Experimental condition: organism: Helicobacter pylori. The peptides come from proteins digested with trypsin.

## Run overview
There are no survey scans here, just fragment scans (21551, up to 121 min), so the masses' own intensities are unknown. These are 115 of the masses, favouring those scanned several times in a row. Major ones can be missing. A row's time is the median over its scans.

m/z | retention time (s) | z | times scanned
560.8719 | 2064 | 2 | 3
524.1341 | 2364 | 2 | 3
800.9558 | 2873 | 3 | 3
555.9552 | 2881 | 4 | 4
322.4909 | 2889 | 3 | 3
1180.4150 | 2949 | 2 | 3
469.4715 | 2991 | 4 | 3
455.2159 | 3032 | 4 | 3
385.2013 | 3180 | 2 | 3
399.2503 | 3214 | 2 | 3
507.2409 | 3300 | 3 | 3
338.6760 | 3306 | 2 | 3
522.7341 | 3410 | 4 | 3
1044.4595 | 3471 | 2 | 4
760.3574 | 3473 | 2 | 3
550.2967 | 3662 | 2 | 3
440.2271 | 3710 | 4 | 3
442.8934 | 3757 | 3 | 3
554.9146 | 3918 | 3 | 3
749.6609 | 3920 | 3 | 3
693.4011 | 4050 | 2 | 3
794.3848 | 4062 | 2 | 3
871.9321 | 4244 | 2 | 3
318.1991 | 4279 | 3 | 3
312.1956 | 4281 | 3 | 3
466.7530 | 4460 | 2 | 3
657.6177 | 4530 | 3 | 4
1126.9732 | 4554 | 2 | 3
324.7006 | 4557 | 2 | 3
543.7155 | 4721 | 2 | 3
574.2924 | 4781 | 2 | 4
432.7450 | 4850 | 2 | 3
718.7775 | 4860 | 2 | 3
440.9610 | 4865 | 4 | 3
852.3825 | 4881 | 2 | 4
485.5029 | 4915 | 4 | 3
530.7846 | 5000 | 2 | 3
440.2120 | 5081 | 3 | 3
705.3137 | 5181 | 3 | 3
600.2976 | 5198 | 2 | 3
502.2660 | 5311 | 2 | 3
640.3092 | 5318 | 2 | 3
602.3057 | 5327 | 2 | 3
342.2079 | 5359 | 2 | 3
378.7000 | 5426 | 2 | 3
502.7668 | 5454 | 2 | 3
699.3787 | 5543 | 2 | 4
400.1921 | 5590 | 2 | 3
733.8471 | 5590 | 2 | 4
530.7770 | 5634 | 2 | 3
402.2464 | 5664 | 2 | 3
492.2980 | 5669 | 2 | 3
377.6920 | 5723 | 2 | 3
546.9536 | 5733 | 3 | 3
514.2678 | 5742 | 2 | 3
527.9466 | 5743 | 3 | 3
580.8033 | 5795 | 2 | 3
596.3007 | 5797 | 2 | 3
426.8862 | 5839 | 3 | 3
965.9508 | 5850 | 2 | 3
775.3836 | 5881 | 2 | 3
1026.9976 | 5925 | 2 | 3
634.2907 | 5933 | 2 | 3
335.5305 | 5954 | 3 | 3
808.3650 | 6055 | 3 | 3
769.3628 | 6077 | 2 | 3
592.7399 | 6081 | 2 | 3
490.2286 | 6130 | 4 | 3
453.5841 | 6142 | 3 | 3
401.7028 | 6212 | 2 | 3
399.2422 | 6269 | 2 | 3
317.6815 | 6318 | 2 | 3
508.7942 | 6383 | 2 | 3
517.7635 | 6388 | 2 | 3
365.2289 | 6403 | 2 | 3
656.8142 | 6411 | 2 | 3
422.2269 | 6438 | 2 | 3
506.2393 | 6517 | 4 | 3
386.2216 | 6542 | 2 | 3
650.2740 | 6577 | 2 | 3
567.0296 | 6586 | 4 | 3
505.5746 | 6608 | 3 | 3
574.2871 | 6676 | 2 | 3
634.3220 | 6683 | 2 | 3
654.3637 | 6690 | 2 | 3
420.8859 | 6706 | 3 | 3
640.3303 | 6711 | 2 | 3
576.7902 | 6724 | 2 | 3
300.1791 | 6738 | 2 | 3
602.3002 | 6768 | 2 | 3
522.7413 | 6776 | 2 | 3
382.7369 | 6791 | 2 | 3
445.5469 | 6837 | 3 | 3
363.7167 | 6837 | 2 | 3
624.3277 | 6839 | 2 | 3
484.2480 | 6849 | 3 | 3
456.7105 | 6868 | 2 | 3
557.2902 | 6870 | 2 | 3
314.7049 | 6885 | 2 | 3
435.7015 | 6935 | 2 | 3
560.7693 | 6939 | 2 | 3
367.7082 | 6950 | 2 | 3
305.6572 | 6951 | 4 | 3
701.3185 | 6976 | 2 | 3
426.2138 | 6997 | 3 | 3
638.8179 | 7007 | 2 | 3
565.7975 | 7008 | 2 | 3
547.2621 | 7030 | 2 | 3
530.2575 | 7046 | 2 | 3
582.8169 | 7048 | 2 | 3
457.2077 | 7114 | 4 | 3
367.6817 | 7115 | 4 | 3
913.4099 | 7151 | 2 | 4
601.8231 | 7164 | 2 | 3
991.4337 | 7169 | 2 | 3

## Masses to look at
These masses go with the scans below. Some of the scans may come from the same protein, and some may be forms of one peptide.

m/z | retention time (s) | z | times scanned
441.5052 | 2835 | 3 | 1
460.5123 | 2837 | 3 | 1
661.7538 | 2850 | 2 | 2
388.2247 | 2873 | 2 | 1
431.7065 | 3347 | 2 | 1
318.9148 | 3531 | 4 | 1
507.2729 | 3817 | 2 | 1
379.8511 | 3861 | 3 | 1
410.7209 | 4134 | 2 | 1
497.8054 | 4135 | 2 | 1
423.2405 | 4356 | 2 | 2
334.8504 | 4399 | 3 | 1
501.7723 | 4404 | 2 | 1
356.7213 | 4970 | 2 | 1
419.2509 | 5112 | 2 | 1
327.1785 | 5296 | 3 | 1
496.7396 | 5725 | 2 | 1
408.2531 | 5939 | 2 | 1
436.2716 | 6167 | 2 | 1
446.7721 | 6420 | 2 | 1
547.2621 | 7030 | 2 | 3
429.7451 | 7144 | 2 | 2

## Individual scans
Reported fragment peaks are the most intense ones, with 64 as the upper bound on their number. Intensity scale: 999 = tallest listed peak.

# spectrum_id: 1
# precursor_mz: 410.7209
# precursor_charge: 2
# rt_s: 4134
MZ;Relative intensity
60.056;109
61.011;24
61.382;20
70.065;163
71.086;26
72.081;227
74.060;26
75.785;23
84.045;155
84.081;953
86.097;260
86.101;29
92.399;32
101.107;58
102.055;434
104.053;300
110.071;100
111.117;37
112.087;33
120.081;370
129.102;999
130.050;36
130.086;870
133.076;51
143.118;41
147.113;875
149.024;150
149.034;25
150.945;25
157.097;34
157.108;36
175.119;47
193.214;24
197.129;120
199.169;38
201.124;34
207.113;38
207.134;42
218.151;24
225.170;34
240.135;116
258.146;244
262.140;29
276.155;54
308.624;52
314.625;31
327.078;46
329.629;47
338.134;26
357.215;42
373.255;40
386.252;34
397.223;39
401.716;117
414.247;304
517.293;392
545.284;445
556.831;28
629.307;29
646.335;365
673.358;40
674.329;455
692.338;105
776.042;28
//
Rank 1: no peptide assigned

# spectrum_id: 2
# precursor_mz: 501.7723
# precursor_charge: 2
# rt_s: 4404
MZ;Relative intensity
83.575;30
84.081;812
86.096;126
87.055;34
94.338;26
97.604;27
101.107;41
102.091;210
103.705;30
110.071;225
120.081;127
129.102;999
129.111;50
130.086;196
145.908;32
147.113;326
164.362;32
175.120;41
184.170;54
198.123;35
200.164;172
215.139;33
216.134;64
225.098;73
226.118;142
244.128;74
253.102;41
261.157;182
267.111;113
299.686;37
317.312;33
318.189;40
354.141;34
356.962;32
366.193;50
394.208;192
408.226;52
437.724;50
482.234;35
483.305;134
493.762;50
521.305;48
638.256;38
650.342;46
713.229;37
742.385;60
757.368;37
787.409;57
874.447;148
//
Rank 1: KSHEIFNK
Match probability: 99%
From: Leucine--tRNA ligase (leuS, Q9ZJ63)
Matched peaks: 84.081 immonium K-NH3, 86.096 immonium L/I, 87.055 immonium N, 101.107 a1+, 110.071 immonium H, 120.081 immonium F, 129.102 y1-H2O+, 130.086 y1-NH3+, 147.113 y1+, 198.123 b2-H2O+, 216.134 b2+, 244.128 y2-NH3+, 261.157 y2+, 354.141 SHE internal, 394.208 y6++, 408.226 y3+, 437.724 y7++, 482.234 b4+, 521.305 y4+, 650.342 y5+, 742.385 b6+, 787.409 y6+, 874.447 y7+

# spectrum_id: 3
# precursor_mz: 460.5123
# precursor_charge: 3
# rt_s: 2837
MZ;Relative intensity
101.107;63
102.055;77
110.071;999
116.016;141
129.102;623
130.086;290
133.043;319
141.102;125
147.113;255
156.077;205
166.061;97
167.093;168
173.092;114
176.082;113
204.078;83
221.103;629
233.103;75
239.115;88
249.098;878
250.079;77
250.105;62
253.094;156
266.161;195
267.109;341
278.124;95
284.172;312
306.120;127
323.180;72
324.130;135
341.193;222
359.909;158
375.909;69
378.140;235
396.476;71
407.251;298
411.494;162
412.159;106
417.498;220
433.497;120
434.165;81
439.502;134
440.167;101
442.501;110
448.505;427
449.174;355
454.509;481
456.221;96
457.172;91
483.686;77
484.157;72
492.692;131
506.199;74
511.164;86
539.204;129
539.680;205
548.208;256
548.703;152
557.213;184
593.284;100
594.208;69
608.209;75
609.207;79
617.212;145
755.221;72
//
Rank 1: EHEAC[Carbamidomethyl]C[Carbamidomethyl]HDH[Carbamidomethyl]K
Match probability: 55%
Also possible: EHEAC[Carbamidomethyl]C[Carbamidomethyl]HD[Carbamidomethyl]HK (15%); another sequence or form (30%)
Positional isomers that this scan does not fully resolve.
From: Co-chaperonin GroES (groES, P0A0R3), if the peptide is right
Matched peaks (top candidate): 101.107 immonium K, 102.055 a1+, 110.071 immonium H, 129.102 y1-H2O+, 130.086 y1-NH3+, 133.043 immonium C(cam), 147.113 y1+, 239.115 a2+, 249.098 b2-H2O+, 253.094 HD internal, 267.109 b2+, 323.180 y2-H2O+, 341.193 y2+, 378.140 b3-H2O+, 417.498 y9+++, 449.174 b4-H2O+, 454.509 p-H2O+++, 456.221 y3+, 457.172 y6++, 483.686 y7-H2O++, 492.692 y7++, 511.164 b8-H2O++, 548.208 y8-H2O++, 548.703 y8-NH3++, 557.213 y8++, 593.284 y4+, 608.209 b9-H2O++, 609.207 b5-H2O+, 617.212 b9++

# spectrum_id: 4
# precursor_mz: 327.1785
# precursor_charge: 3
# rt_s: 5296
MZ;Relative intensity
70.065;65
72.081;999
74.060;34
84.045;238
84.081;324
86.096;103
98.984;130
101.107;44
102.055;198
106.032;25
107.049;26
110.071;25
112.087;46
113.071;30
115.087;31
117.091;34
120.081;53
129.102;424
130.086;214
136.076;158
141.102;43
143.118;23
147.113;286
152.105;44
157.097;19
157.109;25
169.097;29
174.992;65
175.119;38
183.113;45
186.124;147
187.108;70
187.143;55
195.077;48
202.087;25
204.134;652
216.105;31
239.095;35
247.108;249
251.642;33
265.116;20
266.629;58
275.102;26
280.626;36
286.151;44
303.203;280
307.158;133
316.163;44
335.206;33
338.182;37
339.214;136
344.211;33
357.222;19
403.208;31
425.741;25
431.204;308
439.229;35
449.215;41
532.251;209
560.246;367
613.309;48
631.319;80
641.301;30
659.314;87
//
Rank 1: EYREVVGK
Match probability: 99%
From: NADH-quinone oxidoreductase (DD751_06400, A0A439BFQ4)
Matched peaks: 72.081 immonium V, 74.060 y1++, 84.045 immonium E-H2O, 84.081 immonium K-NH3, 101.107 immonium K, 102.055 a1+, 112.087 immonium R-NH3, 129.102 y1-H2O+, 130.086 y1-NH3+, 136.076 immonium Y, 147.113 y1+, 152.105 y3++, 157.097 VG internal, 186.124 y2-H2O+, 187.108 y2-NH3+, 204.134 y2+, 216.105 b3-H2O++, 265.116 a2+, 275.102 b2-H2O+, 280.626 b4-H2O++, 286.151 RE internal, 303.203 y3+, 335.206 y6-H2O++, 344.211 y6++, 425.741 y7++, 431.204 b3-H2O+, 449.215 b3+, 560.246 b4-H2O+, 659.314 b5-H2O+

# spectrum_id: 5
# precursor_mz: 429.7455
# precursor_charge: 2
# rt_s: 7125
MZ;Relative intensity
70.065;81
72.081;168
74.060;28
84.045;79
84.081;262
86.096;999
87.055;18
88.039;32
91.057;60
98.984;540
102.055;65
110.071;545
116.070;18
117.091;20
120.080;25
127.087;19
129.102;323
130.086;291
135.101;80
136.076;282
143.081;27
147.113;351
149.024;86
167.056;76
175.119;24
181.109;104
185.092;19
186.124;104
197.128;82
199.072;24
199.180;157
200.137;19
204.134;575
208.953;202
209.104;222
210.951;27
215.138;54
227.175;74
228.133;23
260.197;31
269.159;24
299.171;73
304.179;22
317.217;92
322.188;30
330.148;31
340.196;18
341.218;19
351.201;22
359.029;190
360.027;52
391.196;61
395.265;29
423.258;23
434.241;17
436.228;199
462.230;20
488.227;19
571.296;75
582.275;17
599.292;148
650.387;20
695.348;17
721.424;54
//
Rank 1: HALNYLK
Match probability: 99%
From: ATP-dependent metallopeptidase FtsH/Yme1/Tma family protein (HGK51_01470, A0ABD7CB16)
Matched peaks: 84.081 immonium K-NH3, 86.096 immonium L/I, 87.055 immonium N, 110.071 immonium H, 129.102 y1-H2O+, 130.086 y1-NH3+, 136.076 immonium Y, 147.113 y1+, 181.109 a2+, 200.137 LN-CO internal, 209.104 b2+, 228.133 LN internal, 260.197 y2+, 269.159 y4++, 299.171 ALN internal, 304.179 b3-H2O+, 322.188 b3+, 391.196 LNY internal, 423.258 y3+, 436.228 b4+, 571.296 a5+, 582.275 b5-NH3+, 599.292 b5+, 650.387 y5+, 695.348 b6-NH3+, 721.424 y6+

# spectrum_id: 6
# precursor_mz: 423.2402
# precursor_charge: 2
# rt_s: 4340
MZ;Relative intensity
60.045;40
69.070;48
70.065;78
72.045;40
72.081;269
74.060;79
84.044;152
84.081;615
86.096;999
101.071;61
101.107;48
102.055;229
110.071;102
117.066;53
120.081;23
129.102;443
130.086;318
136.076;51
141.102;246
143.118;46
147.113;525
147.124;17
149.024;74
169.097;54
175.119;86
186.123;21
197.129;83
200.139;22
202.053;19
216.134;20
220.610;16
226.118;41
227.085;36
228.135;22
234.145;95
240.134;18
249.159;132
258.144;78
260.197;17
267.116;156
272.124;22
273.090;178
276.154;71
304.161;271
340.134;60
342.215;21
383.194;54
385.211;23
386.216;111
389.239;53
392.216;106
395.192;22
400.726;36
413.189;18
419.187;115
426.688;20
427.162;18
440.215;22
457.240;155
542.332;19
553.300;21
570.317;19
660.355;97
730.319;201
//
Rank 1: no confident match

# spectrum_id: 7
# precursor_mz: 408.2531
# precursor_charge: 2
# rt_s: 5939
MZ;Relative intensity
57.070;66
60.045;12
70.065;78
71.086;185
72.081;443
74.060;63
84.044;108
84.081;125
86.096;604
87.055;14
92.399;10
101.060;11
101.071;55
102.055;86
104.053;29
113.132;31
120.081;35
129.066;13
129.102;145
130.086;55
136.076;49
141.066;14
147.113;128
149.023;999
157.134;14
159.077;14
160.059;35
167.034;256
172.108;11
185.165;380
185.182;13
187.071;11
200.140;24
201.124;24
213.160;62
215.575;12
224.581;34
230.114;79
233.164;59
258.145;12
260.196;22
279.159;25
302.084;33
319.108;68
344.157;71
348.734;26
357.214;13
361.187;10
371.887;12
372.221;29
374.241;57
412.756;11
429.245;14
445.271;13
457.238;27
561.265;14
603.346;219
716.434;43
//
Rank 1: VITQNIK
Match probability: 75%
Also possible: another sequence or form (25%)
From: Efflux RND transporter permease subunit (RGC53_04140, A0AAW8XHC4), if the peptide is right
Matched peaks: 72.081 immonium V, 74.060 immonium T, 84.044 immonium Q-NH3, 84.081 immonium K-NH3, 86.096 immonium L/I, 87.055 immonium N, 101.071 immonium Q, 129.102 y1-H2O+, 130.086 y1-NH3+, 147.113 y1+, 185.165 a2+, 213.160 b2+, 260.196 y2+, 344.157 TQN internal, 357.214 y3-NH3+, 374.241 y3+, 457.238 ITQN internal, 603.346 y5+, 716.434 y6+

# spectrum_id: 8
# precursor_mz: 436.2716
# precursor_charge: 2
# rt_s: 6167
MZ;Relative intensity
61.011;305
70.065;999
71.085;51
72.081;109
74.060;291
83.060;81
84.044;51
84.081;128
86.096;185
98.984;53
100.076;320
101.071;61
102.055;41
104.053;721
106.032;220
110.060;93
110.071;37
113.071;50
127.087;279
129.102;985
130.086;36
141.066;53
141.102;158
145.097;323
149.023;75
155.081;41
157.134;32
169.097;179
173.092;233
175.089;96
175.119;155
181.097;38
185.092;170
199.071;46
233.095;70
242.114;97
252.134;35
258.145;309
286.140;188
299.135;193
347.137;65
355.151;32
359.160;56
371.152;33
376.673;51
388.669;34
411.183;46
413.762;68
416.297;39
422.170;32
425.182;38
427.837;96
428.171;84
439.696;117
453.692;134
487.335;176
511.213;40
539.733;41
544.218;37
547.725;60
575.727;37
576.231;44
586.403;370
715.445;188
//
Rank 1: [Carbamidomethyl]-VEVAIKR
Match probability: 70%
Also possible: another sequence or form (30%)
From: Small ribosomal subunit protein bS18 (rpsR, P66459), if the peptide is right
Matched peaks: 72.081 immonium V, 84.044 immonium E-H2O, 84.081 immonium K-NH3, 86.096 immonium L/I, 102.055 immonium E, 129.102 a1+, 175.119 y1+, 258.145 a2+, 286.140 b2+, 416.297 y3+, 487.335 y4+, 586.403 y5+, 715.445 y6+

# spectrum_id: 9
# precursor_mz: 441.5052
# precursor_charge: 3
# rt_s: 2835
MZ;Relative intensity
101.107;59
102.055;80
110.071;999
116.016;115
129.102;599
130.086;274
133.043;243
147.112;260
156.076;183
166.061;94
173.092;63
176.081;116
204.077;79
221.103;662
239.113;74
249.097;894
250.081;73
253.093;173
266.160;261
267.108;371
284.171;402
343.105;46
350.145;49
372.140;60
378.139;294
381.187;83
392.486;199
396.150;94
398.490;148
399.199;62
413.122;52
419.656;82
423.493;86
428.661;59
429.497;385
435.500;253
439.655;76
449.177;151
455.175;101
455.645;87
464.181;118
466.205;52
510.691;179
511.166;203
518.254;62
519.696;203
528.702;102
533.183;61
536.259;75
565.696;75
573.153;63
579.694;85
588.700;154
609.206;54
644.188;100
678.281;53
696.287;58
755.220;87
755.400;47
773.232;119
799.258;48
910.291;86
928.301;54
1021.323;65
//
Rank 1: EHEAC[Carbamidomethyl]C[Carbamidomethyl]HDHK
Match probability: 99%
From: Co-chaperonin GroES (groES, P0A0R3)
Matched peaks: 101.107 immonium K, 102.055 a1+, 110.071 immonium H, 129.102 y1-H2O+, 130.086 y1-NH3+, 133.043 immonium C(cam), 147.112 y1+, 239.113 a2+, 249.097 b2-H2O+, 253.093 HD internal, 266.160 y2-H2O+, 267.108 b2+, 284.171 y2+, 378.139 b3-H2O+, 381.187 y3-H2O+, 396.150 b3+, 398.490 y9+++, 399.199 y3+, 413.122 C[Carbamidomethyl]HD internal, 419.656 y6-H2O++, 428.661 y6++, 435.500 p-H2O+++, 449.177 b4-H2O+, 455.175 y7-H2O++, 464.181 y7++, 511.166 b8-H2O++, 519.696 y8-H2O++, 528.702 y8++, 536.259 y4+, 573.153 C[Carbamidomethyl]C[Carbamidomethyl]HD internal, 579.694 b9-H2O++, 588.700 b9++, 609.206 b5-H2O+, 678.281 y5-H2O+, 696.287 y5+, 1021.323 b8-H2O+

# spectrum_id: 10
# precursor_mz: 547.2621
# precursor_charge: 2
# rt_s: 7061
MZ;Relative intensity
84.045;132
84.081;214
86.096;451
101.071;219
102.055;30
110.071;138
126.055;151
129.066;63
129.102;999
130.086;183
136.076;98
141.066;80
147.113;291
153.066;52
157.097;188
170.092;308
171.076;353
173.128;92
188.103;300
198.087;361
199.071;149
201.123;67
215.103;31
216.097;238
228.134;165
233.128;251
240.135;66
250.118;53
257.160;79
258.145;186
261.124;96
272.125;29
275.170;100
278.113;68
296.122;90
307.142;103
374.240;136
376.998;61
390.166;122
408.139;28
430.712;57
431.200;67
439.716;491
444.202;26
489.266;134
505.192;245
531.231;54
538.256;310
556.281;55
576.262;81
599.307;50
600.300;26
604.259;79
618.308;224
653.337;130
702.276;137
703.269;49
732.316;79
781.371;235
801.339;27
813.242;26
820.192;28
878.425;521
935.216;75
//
Rank 1: QSPYEDVQK
Match probability: 99%
From: NADH-quinone oxidoreductase (DD751_06400, A0A439BFQ4)
Matched peaks: 84.045 immonium E-H2O, 84.081 immonium K-NH3, 101.071 a1+, 102.055 immonium E, 129.102 y1-H2O+, 130.086 y1-NH3+, 136.076 immonium Y, 147.113 y1+, 188.103 a2+, 198.087 b2-H2O+, 199.071 b2-NH3+, 215.103 DV internal, 216.097 b2+, 228.134 VQ internal, 233.128 PY-CO internal, 257.160 y2-H2O+, 258.145 y2-NH3+, 261.124 PY internal, 275.170 y2+, 296.122 b3-NH3+, 374.240 y3+, 390.166 PYE internal, 408.139 YED internal, 430.712 y7-H2O++, 431.200 y7-NH3++, 439.716 y7++, 489.266 y4+, 505.192 PYED internal, 538.256 p-H2O++, 600.300 y5-H2O+, 604.259 PYEDV internal, 618.308 y5+, 702.276 b6-H2O+, 732.316 PYEDVQ internal, 781.371 y6+, 801.339 b7-H2O+, 878.425 y7+

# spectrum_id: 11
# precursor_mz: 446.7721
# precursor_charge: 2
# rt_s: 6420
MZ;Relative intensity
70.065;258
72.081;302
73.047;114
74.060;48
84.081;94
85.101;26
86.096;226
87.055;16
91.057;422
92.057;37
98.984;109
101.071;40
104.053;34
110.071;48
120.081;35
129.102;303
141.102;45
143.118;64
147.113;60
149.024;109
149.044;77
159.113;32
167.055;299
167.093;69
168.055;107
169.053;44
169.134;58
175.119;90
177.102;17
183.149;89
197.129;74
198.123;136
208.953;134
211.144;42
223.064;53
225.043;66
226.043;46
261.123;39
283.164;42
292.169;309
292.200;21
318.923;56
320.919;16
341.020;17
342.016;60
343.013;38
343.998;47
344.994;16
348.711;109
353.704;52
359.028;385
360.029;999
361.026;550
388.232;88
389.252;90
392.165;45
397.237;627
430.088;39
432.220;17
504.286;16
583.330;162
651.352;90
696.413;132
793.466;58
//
Rank 1: VPLH[Carbamidomethyl]TLR
Match probability: 90%
From: Small ribosomal subunit protein uS3 (rpsC, P56010)
Matched peaks: 70.065 immonium P, 72.081 immonium V, 74.060 immonium T, 86.096 immonium L/I, 110.071 immonium H, 169.134 a2+, 175.119 y1+, 197.129 b2+, 283.164 y4-H2O++, 292.169 y4++, 292.200 b3-H2O+, 348.711 y5++, 388.232 y6-H2O++, 389.252 y3+, 397.237 y6++, 583.330 y4+, 696.413 y5+, 793.466 y6+

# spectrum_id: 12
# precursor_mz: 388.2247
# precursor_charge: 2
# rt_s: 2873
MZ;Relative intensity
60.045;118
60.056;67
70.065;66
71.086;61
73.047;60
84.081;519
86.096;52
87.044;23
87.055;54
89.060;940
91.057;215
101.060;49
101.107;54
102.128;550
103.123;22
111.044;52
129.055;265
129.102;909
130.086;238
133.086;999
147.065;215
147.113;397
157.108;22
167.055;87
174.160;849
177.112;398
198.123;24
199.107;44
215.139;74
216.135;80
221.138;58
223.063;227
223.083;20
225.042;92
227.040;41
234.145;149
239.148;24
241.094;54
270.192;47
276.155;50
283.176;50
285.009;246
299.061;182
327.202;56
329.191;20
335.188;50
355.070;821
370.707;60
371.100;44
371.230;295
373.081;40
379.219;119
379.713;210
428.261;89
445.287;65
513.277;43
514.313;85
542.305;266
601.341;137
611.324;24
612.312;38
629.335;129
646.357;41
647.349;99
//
Rank 1: RLTGNSK
Match probability: 95%
From: Small ribosomal subunit protein bS18 (rpsR, P66459)
Matched peaks: 60.045 immonium S, 84.081 immonium K-NH3, 86.096 immonium L/I, 87.055 immonium N, 101.107 immonium K, 129.102 y1-H2O+, 130.086 y1-NH3+, 147.113 y1+, 216.135 y2-H2O+, 234.145 y2+, 270.192 b2+, 379.219 p-H2O++, 379.713 p-NH3++, 428.261 b4+, 542.305 b5+, 601.341 a6+, 611.324 b6-H2O+, 612.312 b6-NH3+, 629.335 b6+

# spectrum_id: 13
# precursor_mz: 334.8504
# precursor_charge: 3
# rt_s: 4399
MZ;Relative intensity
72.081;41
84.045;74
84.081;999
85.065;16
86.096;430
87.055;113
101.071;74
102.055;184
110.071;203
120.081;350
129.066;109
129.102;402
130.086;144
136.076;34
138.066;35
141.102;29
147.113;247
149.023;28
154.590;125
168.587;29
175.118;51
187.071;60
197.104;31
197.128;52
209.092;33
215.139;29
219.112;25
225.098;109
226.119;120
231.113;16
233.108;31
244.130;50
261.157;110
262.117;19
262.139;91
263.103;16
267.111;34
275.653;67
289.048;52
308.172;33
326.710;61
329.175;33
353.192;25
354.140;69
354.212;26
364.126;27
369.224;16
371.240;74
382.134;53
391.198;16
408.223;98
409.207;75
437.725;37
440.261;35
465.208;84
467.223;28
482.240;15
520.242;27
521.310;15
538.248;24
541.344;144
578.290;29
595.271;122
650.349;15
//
Same neutral mass as scan 2, in a different charge state and at about the same time. Recurring here: scan 2's b4+, y1+, y2+, y3+, y4+, y5+ and y7++.
Rank 1: KSHEIFNK
Match probability: 99%
From: Leucine--tRNA ligase (leuS, Q9ZJ63)
Matched peaks: 84.045 immonium E-H2O, 84.081 immonium K-NH3, 86.096 immonium L/I, 87.055 immonium N, 102.055 immonium E, 110.071 immonium H, 120.081 immonium F, 129.102 y1-H2O+, 130.086 y1-NH3+, 147.113 y1+, 168.587 b3-NH3++, 233.108 b4-NH3++, 244.130 y2-NH3+, 261.157 y2+, 329.175 p-NH3+++, 353.192 b3+, 354.140 SHE internal, 391.198 y3-NH3+, 408.223 y3+, 437.725 y7++, 465.208 b4-NH3+, 467.223 SHEI internal, 482.240 b4+, 521.310 y4+, 578.290 b5-NH3+, 650.349 y5+

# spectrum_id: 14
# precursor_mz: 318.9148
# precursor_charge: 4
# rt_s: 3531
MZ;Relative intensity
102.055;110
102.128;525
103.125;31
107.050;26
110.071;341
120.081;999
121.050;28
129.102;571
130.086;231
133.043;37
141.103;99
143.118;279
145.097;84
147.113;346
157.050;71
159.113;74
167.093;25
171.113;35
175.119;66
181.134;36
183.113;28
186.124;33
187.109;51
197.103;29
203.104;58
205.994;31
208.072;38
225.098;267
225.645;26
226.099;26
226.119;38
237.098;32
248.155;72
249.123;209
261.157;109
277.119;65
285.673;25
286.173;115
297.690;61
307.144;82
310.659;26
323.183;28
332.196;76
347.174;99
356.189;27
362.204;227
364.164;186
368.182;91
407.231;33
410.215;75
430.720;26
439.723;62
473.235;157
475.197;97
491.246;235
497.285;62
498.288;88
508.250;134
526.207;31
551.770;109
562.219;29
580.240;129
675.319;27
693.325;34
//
Rank 1: AVSHK[Carbamidomethyl]ISEGC[Carbamidomethyl]K
Match probability: 50%
Also possible: AVSH[Carbamidomethyl]KISEGC[Carbamidomethyl]K (20%); another sequence or form (30%)
Positional isomers that this scan does not fully resolve.
From: Co-chaperonin GroES (groES, P0A0R3), if the peptide is right
Matched peaks (top candidate): 102.055 immonium E, 110.071 immonium H, 129.102 y1-H2O+, 130.086 y1-NH3+, 133.043 immonium C(cam), 143.118 a2+, 147.113 y1+, 171.113 b2+, 307.144 y2+, 364.164 y3+, 368.182 y9+++, 410.215 SHK[Carbamidomethyl] internal, 430.720 y7-H2O++, 439.723 y7++, 475.197 y4-H2O+, 508.250 y8++, 551.770 y9++, 580.240 y5+, 675.319 y6-H2O+, 693.325 y6+

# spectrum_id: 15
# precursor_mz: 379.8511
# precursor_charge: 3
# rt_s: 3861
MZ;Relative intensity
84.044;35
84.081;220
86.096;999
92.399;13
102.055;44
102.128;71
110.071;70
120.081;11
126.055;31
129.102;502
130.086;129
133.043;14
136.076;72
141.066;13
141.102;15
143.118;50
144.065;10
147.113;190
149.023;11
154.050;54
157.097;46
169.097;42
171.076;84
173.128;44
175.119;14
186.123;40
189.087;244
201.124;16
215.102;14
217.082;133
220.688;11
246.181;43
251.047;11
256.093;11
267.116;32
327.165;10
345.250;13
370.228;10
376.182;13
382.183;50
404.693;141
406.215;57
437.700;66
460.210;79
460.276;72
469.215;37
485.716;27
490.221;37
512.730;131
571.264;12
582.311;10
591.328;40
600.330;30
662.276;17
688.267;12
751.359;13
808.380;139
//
Rank 1: ISEGC[Carbamidomethyl]K[Carbamidomethyl]C[Carbamidomethyl]VK
Match probability: 90%
From: Co-chaperonin GroES (groES, P0A0R3)
Matched peaks: 84.044 immonium E-H2O, 84.081 immonium K-NH3, 86.096 immonium L/I, 102.055 immonium E, 129.102 y1-H2O+, 130.086 y1-NH3+, 133.043 immonium C(cam), 147.113 y1+, 173.128 a2+, 189.087 SE-CO internal, 201.124 b2+, 217.082 SE internal, 246.181 y2+, 376.182 y5++, 404.693 y6++, 406.215 y3+, 460.210 y7-H2O++, 469.215 y7++, 512.730 y8++, 591.328 y4+, 751.359 y5+, 808.380 y6+

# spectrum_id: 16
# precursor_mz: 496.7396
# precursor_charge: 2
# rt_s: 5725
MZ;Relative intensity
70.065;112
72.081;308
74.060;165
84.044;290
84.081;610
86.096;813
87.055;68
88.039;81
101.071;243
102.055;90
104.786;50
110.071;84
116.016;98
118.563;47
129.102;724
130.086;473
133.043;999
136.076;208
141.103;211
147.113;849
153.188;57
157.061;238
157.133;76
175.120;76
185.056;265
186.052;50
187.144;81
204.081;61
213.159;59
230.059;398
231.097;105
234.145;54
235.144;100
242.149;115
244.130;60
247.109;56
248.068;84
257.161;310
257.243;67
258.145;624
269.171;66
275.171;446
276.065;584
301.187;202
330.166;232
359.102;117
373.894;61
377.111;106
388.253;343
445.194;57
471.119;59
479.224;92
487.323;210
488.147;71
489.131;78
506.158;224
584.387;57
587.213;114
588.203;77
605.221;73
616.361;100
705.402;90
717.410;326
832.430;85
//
Rank 1: C[Carbamidomethyl]DTEVIQK
Match probability: 99%
From: Leucine--tRNA ligase (leuS, Q9ZJ63)
Matched peaks: 72.081 immonium V, 74.060 immonium T, 84.044 immonium E-H2O, 84.081 immonium K-NH3, 86.096 immonium L/I, 88.039 immonium D, 101.071 immonium Q, 102.055 immonium E, 129.102 y1-H2O+, 130.086 y1-NH3+, 133.043 a1+, 147.113 y1+, 213.159 VI internal, 231.097 TE internal, 242.149 IQ internal, 248.068 a2+, 257.161 y2-H2O+, 258.145 y2-NH3+, 275.171 y2+, 276.065 b2+, 330.166 TEV internal, 359.102 b3-H2O+, 377.111 b3+, 388.253 y3+, 445.194 DTEV internal, 487.323 y4+, 488.147 b4-H2O+, 506.158 b4+, 587.213 b5-H2O+, 605.221 b5+, 616.361 y5+, 717.410 y6+, 832.430 y7+

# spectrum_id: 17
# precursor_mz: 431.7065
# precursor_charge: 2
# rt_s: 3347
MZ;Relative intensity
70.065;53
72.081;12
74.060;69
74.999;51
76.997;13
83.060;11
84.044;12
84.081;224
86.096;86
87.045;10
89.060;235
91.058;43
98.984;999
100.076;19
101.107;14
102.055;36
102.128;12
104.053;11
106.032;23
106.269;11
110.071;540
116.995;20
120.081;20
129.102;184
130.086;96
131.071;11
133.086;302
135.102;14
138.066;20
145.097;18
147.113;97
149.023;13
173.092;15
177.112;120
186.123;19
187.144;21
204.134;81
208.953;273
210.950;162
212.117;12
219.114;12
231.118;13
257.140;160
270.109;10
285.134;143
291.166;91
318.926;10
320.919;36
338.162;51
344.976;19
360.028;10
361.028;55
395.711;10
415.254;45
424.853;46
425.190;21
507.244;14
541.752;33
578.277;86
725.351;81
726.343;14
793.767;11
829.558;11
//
Rank 1: HFASESGK
Match probability: 99%
From: site-specific DNA-methyltransferase (adenine-specific) (HGK51_07420, A0ABD7CEG4)
Matched peaks: 84.044 immonium E-H2O, 84.081 immonium K-NH3, 101.107 immonium K, 102.055 immonium E, 110.071 immonium H, 120.081 immonium F, 129.102 y1-H2O+, 130.086 y1-NH3+, 147.113 y1+, 186.123 y2-H2O+, 204.134 y2+, 257.140 a2+, 285.134 b2+, 291.166 y3+, 338.162 b3-H2O+, 425.190 b4-H2O+, 507.244 y5+, 578.277 y6+, 725.351 y7+

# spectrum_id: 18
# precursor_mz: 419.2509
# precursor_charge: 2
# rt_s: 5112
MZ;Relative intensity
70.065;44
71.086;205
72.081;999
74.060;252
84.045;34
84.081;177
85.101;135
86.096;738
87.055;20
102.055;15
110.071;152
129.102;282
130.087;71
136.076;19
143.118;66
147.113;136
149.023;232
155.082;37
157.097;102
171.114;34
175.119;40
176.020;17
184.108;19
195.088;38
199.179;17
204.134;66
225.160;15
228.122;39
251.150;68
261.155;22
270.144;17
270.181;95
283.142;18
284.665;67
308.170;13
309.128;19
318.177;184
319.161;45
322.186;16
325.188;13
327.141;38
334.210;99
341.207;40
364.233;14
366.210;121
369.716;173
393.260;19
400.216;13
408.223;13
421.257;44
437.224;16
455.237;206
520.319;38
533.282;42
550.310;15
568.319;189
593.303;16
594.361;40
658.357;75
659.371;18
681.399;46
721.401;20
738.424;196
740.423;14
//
Rank 1: VGILHGNK
Match probability: 99%
From: Tryptophan synthase beta chain (trpB, P56142)
Matched peaks: 72.081 immonium V, 84.081 immonium K-NH3, 86.096 immonium L/I, 87.055 immonium N, 110.071 immonium H, 129.102 a2+, 130.087 y1-NH3+, 143.118 GI-CO internal, 147.113 y1+, 157.097 b2+, 171.114 GI internal, 195.088 HG internal, 228.122 y4++, 251.150 LH internal, 261.155 y2+, 270.181 b3+, 284.665 y5++, 308.170 LHG internal, 309.128 HGN internal, 318.177 y3+, 341.207 y6++, 364.233 ILH internal, 369.716 y7++, 421.257 GILH internal, 437.224 y4-H2O+, 455.237 y4+, 520.319 b5+, 568.319 y5+, 681.399 y6+, 721.401 y7-NH3+, 738.424 y7+

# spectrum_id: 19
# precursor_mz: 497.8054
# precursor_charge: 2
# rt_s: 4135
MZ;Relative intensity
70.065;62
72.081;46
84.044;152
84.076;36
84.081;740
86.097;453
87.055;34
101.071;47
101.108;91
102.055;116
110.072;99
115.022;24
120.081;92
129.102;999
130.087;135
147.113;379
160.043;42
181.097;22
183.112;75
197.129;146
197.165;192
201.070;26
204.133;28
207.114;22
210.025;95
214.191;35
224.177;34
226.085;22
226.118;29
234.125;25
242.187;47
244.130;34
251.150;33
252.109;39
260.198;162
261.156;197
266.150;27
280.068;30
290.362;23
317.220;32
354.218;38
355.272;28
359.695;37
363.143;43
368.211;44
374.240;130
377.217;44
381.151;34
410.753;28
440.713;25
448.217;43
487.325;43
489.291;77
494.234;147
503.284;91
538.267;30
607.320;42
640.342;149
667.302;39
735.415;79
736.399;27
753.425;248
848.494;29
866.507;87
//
Rank 1: KIIHNEIK
Match probability: 99%
From: Chaperone protein ClpB (AA973_00175, A0A1A9H704)
Matched peaks: 84.044 immonium E-H2O, 84.081 immonium K-NH3, 86.097 immonium L/I, 87.055 immonium N, 101.108 a1+, 102.055 immonium E, 110.072 immonium H, 129.102 y1-H2O+, 130.087 y1-NH3+, 147.113 y1+, 214.191 a2+, 224.177 b2-H2O+, 242.187 b2+, 260.198 y2+, 355.272 b3+, 359.695 b6-NH3++, 363.143 HNE-H2O internal, 368.211 b6++, 377.217 y6++, 381.151 HNE internal, 489.291 p-NH3++, 494.234 IHNE internal, 503.284 y4+, 640.342 y5+, 735.415 b6+, 736.399 y6-NH3+, 753.425 y6+, 848.494 b7+, 866.507 y7+

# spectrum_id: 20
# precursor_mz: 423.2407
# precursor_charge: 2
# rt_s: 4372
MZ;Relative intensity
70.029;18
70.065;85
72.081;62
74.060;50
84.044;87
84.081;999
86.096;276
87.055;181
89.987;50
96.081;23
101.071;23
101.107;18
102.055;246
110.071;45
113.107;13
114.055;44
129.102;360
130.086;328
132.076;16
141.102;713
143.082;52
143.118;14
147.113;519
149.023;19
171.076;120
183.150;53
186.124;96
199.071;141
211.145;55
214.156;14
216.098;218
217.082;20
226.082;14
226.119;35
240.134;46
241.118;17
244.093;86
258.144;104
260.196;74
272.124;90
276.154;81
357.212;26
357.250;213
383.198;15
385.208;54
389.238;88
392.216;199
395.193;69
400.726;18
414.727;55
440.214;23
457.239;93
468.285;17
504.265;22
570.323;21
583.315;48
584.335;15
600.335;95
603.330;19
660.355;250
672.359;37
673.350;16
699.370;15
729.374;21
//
Rank 1: [Carbamidomethyl]-KGVDIEK
Match probability: 65%
Also possible: K[Carbamidomethyl]GVDIEK (25%); another sequence or form (10%)
Positional isomers that this scan does not fully resolve.
From: Small ribosomal subunit protein uS3 (rpsC, P56010)
Matched peaks (top candidate): 72.081 immonium V, 84.044 immonium E-H2O, 84.081 immonium K-NH3, 86.096 immonium L/I, 101.107 immonium K, 102.055 immonium E, 129.102 y1-H2O+, 130.086 y1-NH3+, 147.113 y1+, 186.124 b1+, 226.119 b2-NH3+, 258.144 y2-H2O+, 272.124 GVD internal, 276.154 y2+, 385.208 GVDI internal, 389.238 y3+, 414.727 p-NH3++, 440.214 b4-NH3+, 457.239 b4+, 504.265 y4+, 570.323 b5+, 603.330 y5+, 660.355 y6+, 699.370 b6+

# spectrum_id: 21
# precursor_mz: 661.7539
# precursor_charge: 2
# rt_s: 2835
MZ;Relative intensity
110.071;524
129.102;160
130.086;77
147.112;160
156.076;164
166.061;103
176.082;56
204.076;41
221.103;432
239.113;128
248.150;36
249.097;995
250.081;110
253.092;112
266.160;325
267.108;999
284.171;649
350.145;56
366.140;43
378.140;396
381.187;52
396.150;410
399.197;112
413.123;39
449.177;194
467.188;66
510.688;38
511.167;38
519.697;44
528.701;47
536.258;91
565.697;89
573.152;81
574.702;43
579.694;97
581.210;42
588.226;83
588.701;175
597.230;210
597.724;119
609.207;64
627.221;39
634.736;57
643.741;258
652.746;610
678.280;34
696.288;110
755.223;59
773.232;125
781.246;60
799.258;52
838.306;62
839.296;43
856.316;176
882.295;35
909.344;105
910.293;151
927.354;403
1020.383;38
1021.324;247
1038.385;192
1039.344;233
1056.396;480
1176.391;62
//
Same neutral mass as scan 9, in a different charge state and at about the same time. Recurring here: that scan's b3+, b9++, y1+, y2+, y3+, y4+, y5+ and y8++.
Rank 1: EHEAC[Carbamidomethyl]C[Carbamidomethyl]HDHK
Match probability: 99%
From: Co-chaperonin GroES (groES, P0A0R3)
Matched peaks: 110.071 immonium H, 129.102 y1-H2O+, 130.086 y1-NH3+, 147.112 y1+, 239.113 a2+, 249.097 b2-H2O+, 253.092 HD internal, 266.160 y2-H2O+, 267.108 b2+, 284.171 y2+, 378.140 b3-H2O+, 381.187 y3-H2O+, 396.150 b3+, 399.197 y3+, 413.123 C[Carbamidomethyl]HD internal, 449.177 b4-H2O+, 467.188 b4+, 511.167 b8-H2O++, 519.697 y8-H2O++, 528.701 y8++, 536.258 y4+, 573.152 C[Carbamidomethyl]C[Carbamidomethyl]HD internal, 579.694 b9-H2O++, 588.226 y9-H2O++, 588.701 b9++, 597.230 y9++, 609.207 b5-H2O+, 627.221 b5+, 652.746 p-H2O++, 678.280 y5-H2O+, 696.288 y5+, 838.306 y6-H2O+, 839.296 y6-NH3+, 856.316 y6+, 909.344 y7-H2O+, 927.354 y7+, 1021.324 b8-H2O+, 1038.385 y8-H2O+, 1056.396 y8+, 1176.391 b9+

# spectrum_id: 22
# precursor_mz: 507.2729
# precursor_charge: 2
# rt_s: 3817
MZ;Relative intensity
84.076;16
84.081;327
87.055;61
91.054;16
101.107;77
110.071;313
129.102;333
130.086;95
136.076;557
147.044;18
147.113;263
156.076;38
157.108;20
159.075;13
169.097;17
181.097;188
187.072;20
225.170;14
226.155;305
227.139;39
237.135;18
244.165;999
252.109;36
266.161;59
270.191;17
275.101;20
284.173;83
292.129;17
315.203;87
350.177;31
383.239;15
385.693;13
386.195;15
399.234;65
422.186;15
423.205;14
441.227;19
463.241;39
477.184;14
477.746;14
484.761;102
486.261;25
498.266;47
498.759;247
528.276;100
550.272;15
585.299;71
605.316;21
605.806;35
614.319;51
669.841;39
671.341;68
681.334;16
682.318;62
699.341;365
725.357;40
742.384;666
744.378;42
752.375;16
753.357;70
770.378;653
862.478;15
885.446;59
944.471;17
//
Rank 1: RIEEGNAPK
Match probability: 99%
From: 2-nitropropane dioxygenase (BIZ48_03970, A0A1Q9J9N6)
Matched peaks: 84.081 immonium K-NH3, 87.055 immonium N, 101.107 immonium K, 129.102 y1-H2O+, 130.086 y1-NH3+, 147.113 y1+, 159.075 EG-CO internal, 169.097 AP internal, 187.072 EG internal, 226.155 y2-H2O+, 227.139 y2-NH3+, 244.165 y2+, 270.191 b2+, 315.203 y3+, 350.177 b6++, 385.693 b7++, 399.234 b3+, 486.261 y5+, 498.266 p-H2O++, 498.759 p-NH3++, 528.276 b4+, 585.299 b5+, 681.334 b6-H2O+, 682.318 b6-NH3+, 699.341 b6+, 742.384 a7+, 752.375 b7-H2O+, 753.357 b7-NH3+, 770.378 b7+

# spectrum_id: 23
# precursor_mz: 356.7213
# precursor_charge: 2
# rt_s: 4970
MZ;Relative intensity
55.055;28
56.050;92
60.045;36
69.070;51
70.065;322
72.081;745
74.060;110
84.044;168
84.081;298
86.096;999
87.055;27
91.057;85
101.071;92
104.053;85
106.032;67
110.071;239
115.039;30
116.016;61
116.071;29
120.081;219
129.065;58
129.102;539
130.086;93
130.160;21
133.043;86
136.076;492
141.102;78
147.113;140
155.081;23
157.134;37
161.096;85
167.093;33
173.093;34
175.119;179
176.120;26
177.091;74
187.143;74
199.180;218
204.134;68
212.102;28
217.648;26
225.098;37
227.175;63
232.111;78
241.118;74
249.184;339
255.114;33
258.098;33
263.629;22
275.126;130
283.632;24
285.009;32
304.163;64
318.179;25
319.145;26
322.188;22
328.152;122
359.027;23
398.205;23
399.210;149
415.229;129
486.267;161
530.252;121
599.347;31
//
Rank 1: IIAPNGK
Match probability: 95%
From: Carbon-nitrogen hydrolase family protein (B0X64_03105, A0A2A6S480)
Matched peaks: 70.065 immonium P, 84.081 immonium K-NH3, 86.096 immonium L/I, 87.055 immonium N, 129.102 y1-H2O+, 130.086 y1-NH3+, 147.113 y1+, 199.180 a2+, 204.134 y2+, 227.175 b2+, 318.179 y3+, 398.205 y4-NH3+, 415.229 y4+, 486.267 y5+, 599.347 y6+

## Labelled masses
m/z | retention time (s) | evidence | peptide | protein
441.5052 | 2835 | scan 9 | EHEAC[Carbamidomethyl]C[Carbamidomethyl]HDHK | groES
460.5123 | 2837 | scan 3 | EHEAC[Carbamidomethyl]C[Carbamidomethyl]HDH[Carbamidomethyl]K (uncertain) | groES, if the peptide is right
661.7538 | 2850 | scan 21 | EHEAC[Carbamidomethyl]C[Carbamidomethyl]HDHK | groES
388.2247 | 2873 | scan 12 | RLTGNSK | rpsR
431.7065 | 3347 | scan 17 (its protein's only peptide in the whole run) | HFASESGK | site-specific DNA-methyltransferase (adenine-specific) (A0ABD7CEG4) (rests on one peptide)
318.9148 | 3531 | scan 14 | AVSHK[Carbamidomethyl]ISEGC[Carbamidomethyl]K (uncertain) | groES, if the peptide is right
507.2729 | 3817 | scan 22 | RIEEGNAPK | 2-nitropropane dioxygenase (A0A1Q9J9N6)
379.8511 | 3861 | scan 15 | ISEGC[Carbamidomethyl]K[Carbamidomethyl]C[Carbamidomethyl]VK | groES
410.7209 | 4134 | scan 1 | unassigned | -
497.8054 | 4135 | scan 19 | KIIHNEIK | Chaperone protein ClpB (A0A1A9H704)
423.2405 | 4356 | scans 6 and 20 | [Carbamidomethyl]-KGVDIEK (site uncertain) | rpsC
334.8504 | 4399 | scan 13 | KSHEIFNK | leuS
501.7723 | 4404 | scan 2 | KSHEIFNK | leuS
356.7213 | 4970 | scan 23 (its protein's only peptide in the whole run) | IIAPNGK | Carbon-nitrogen hydrolase family protein (A0A2A6S480) (rests on one peptide)
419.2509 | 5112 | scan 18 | VGILHGNK | trpB
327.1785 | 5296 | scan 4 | EYREVVGK | NADH-quinone oxidoreductase (A0A439BFQ4)
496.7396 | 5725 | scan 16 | C[Carbamidomethyl]DTEVIQK | leuS
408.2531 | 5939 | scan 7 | VITQNIK (uncertain) | Efflux RND transporter permease subunit (A0AAW8XHC4), if the peptide is right
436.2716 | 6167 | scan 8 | [Carbamidomethyl]-VEVAIKR (uncertain) | rpsR, if the peptide is right
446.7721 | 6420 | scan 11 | VPLH[Carbamidomethyl]TLR | rpsC
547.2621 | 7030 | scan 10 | QSPYEDVQK | NADH-quinone oxidoreductase (A0A439BFQ4)
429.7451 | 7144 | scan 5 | HALNYLK | ATP-dependent metallopeptidase FtsH/Yme1/Tma family protein (A0ABD7CB16)

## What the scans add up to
- Scans 2, 13 and 16: 2 peptides of Leucine--tRNA ligase (leuS, Q9ZJ63). These scans cover residues 175-182 and 664-671 of its 806 residues.
- Scans 4 and 10: 2 peptides of NADH-quinone oxidoreductase (DD751_06400, A0A439BFQ4). These scans cover residues 6-14 and 200-207 of its 266 residues.
- Scans 9, 15 and 21: 2 peptides of Co-chaperonin GroES (groES, P0A0R3). These scans cover residues 47-55 and 107-116 of its 118 residues. Scans 3 and 14 may belong here too.
- Scans 11 and 20: 2 peptides of Small ribosomal subunit protein uS3 (rpsC, P56010). These scans cover residues 80-86 and 173-179 of its 234 residues.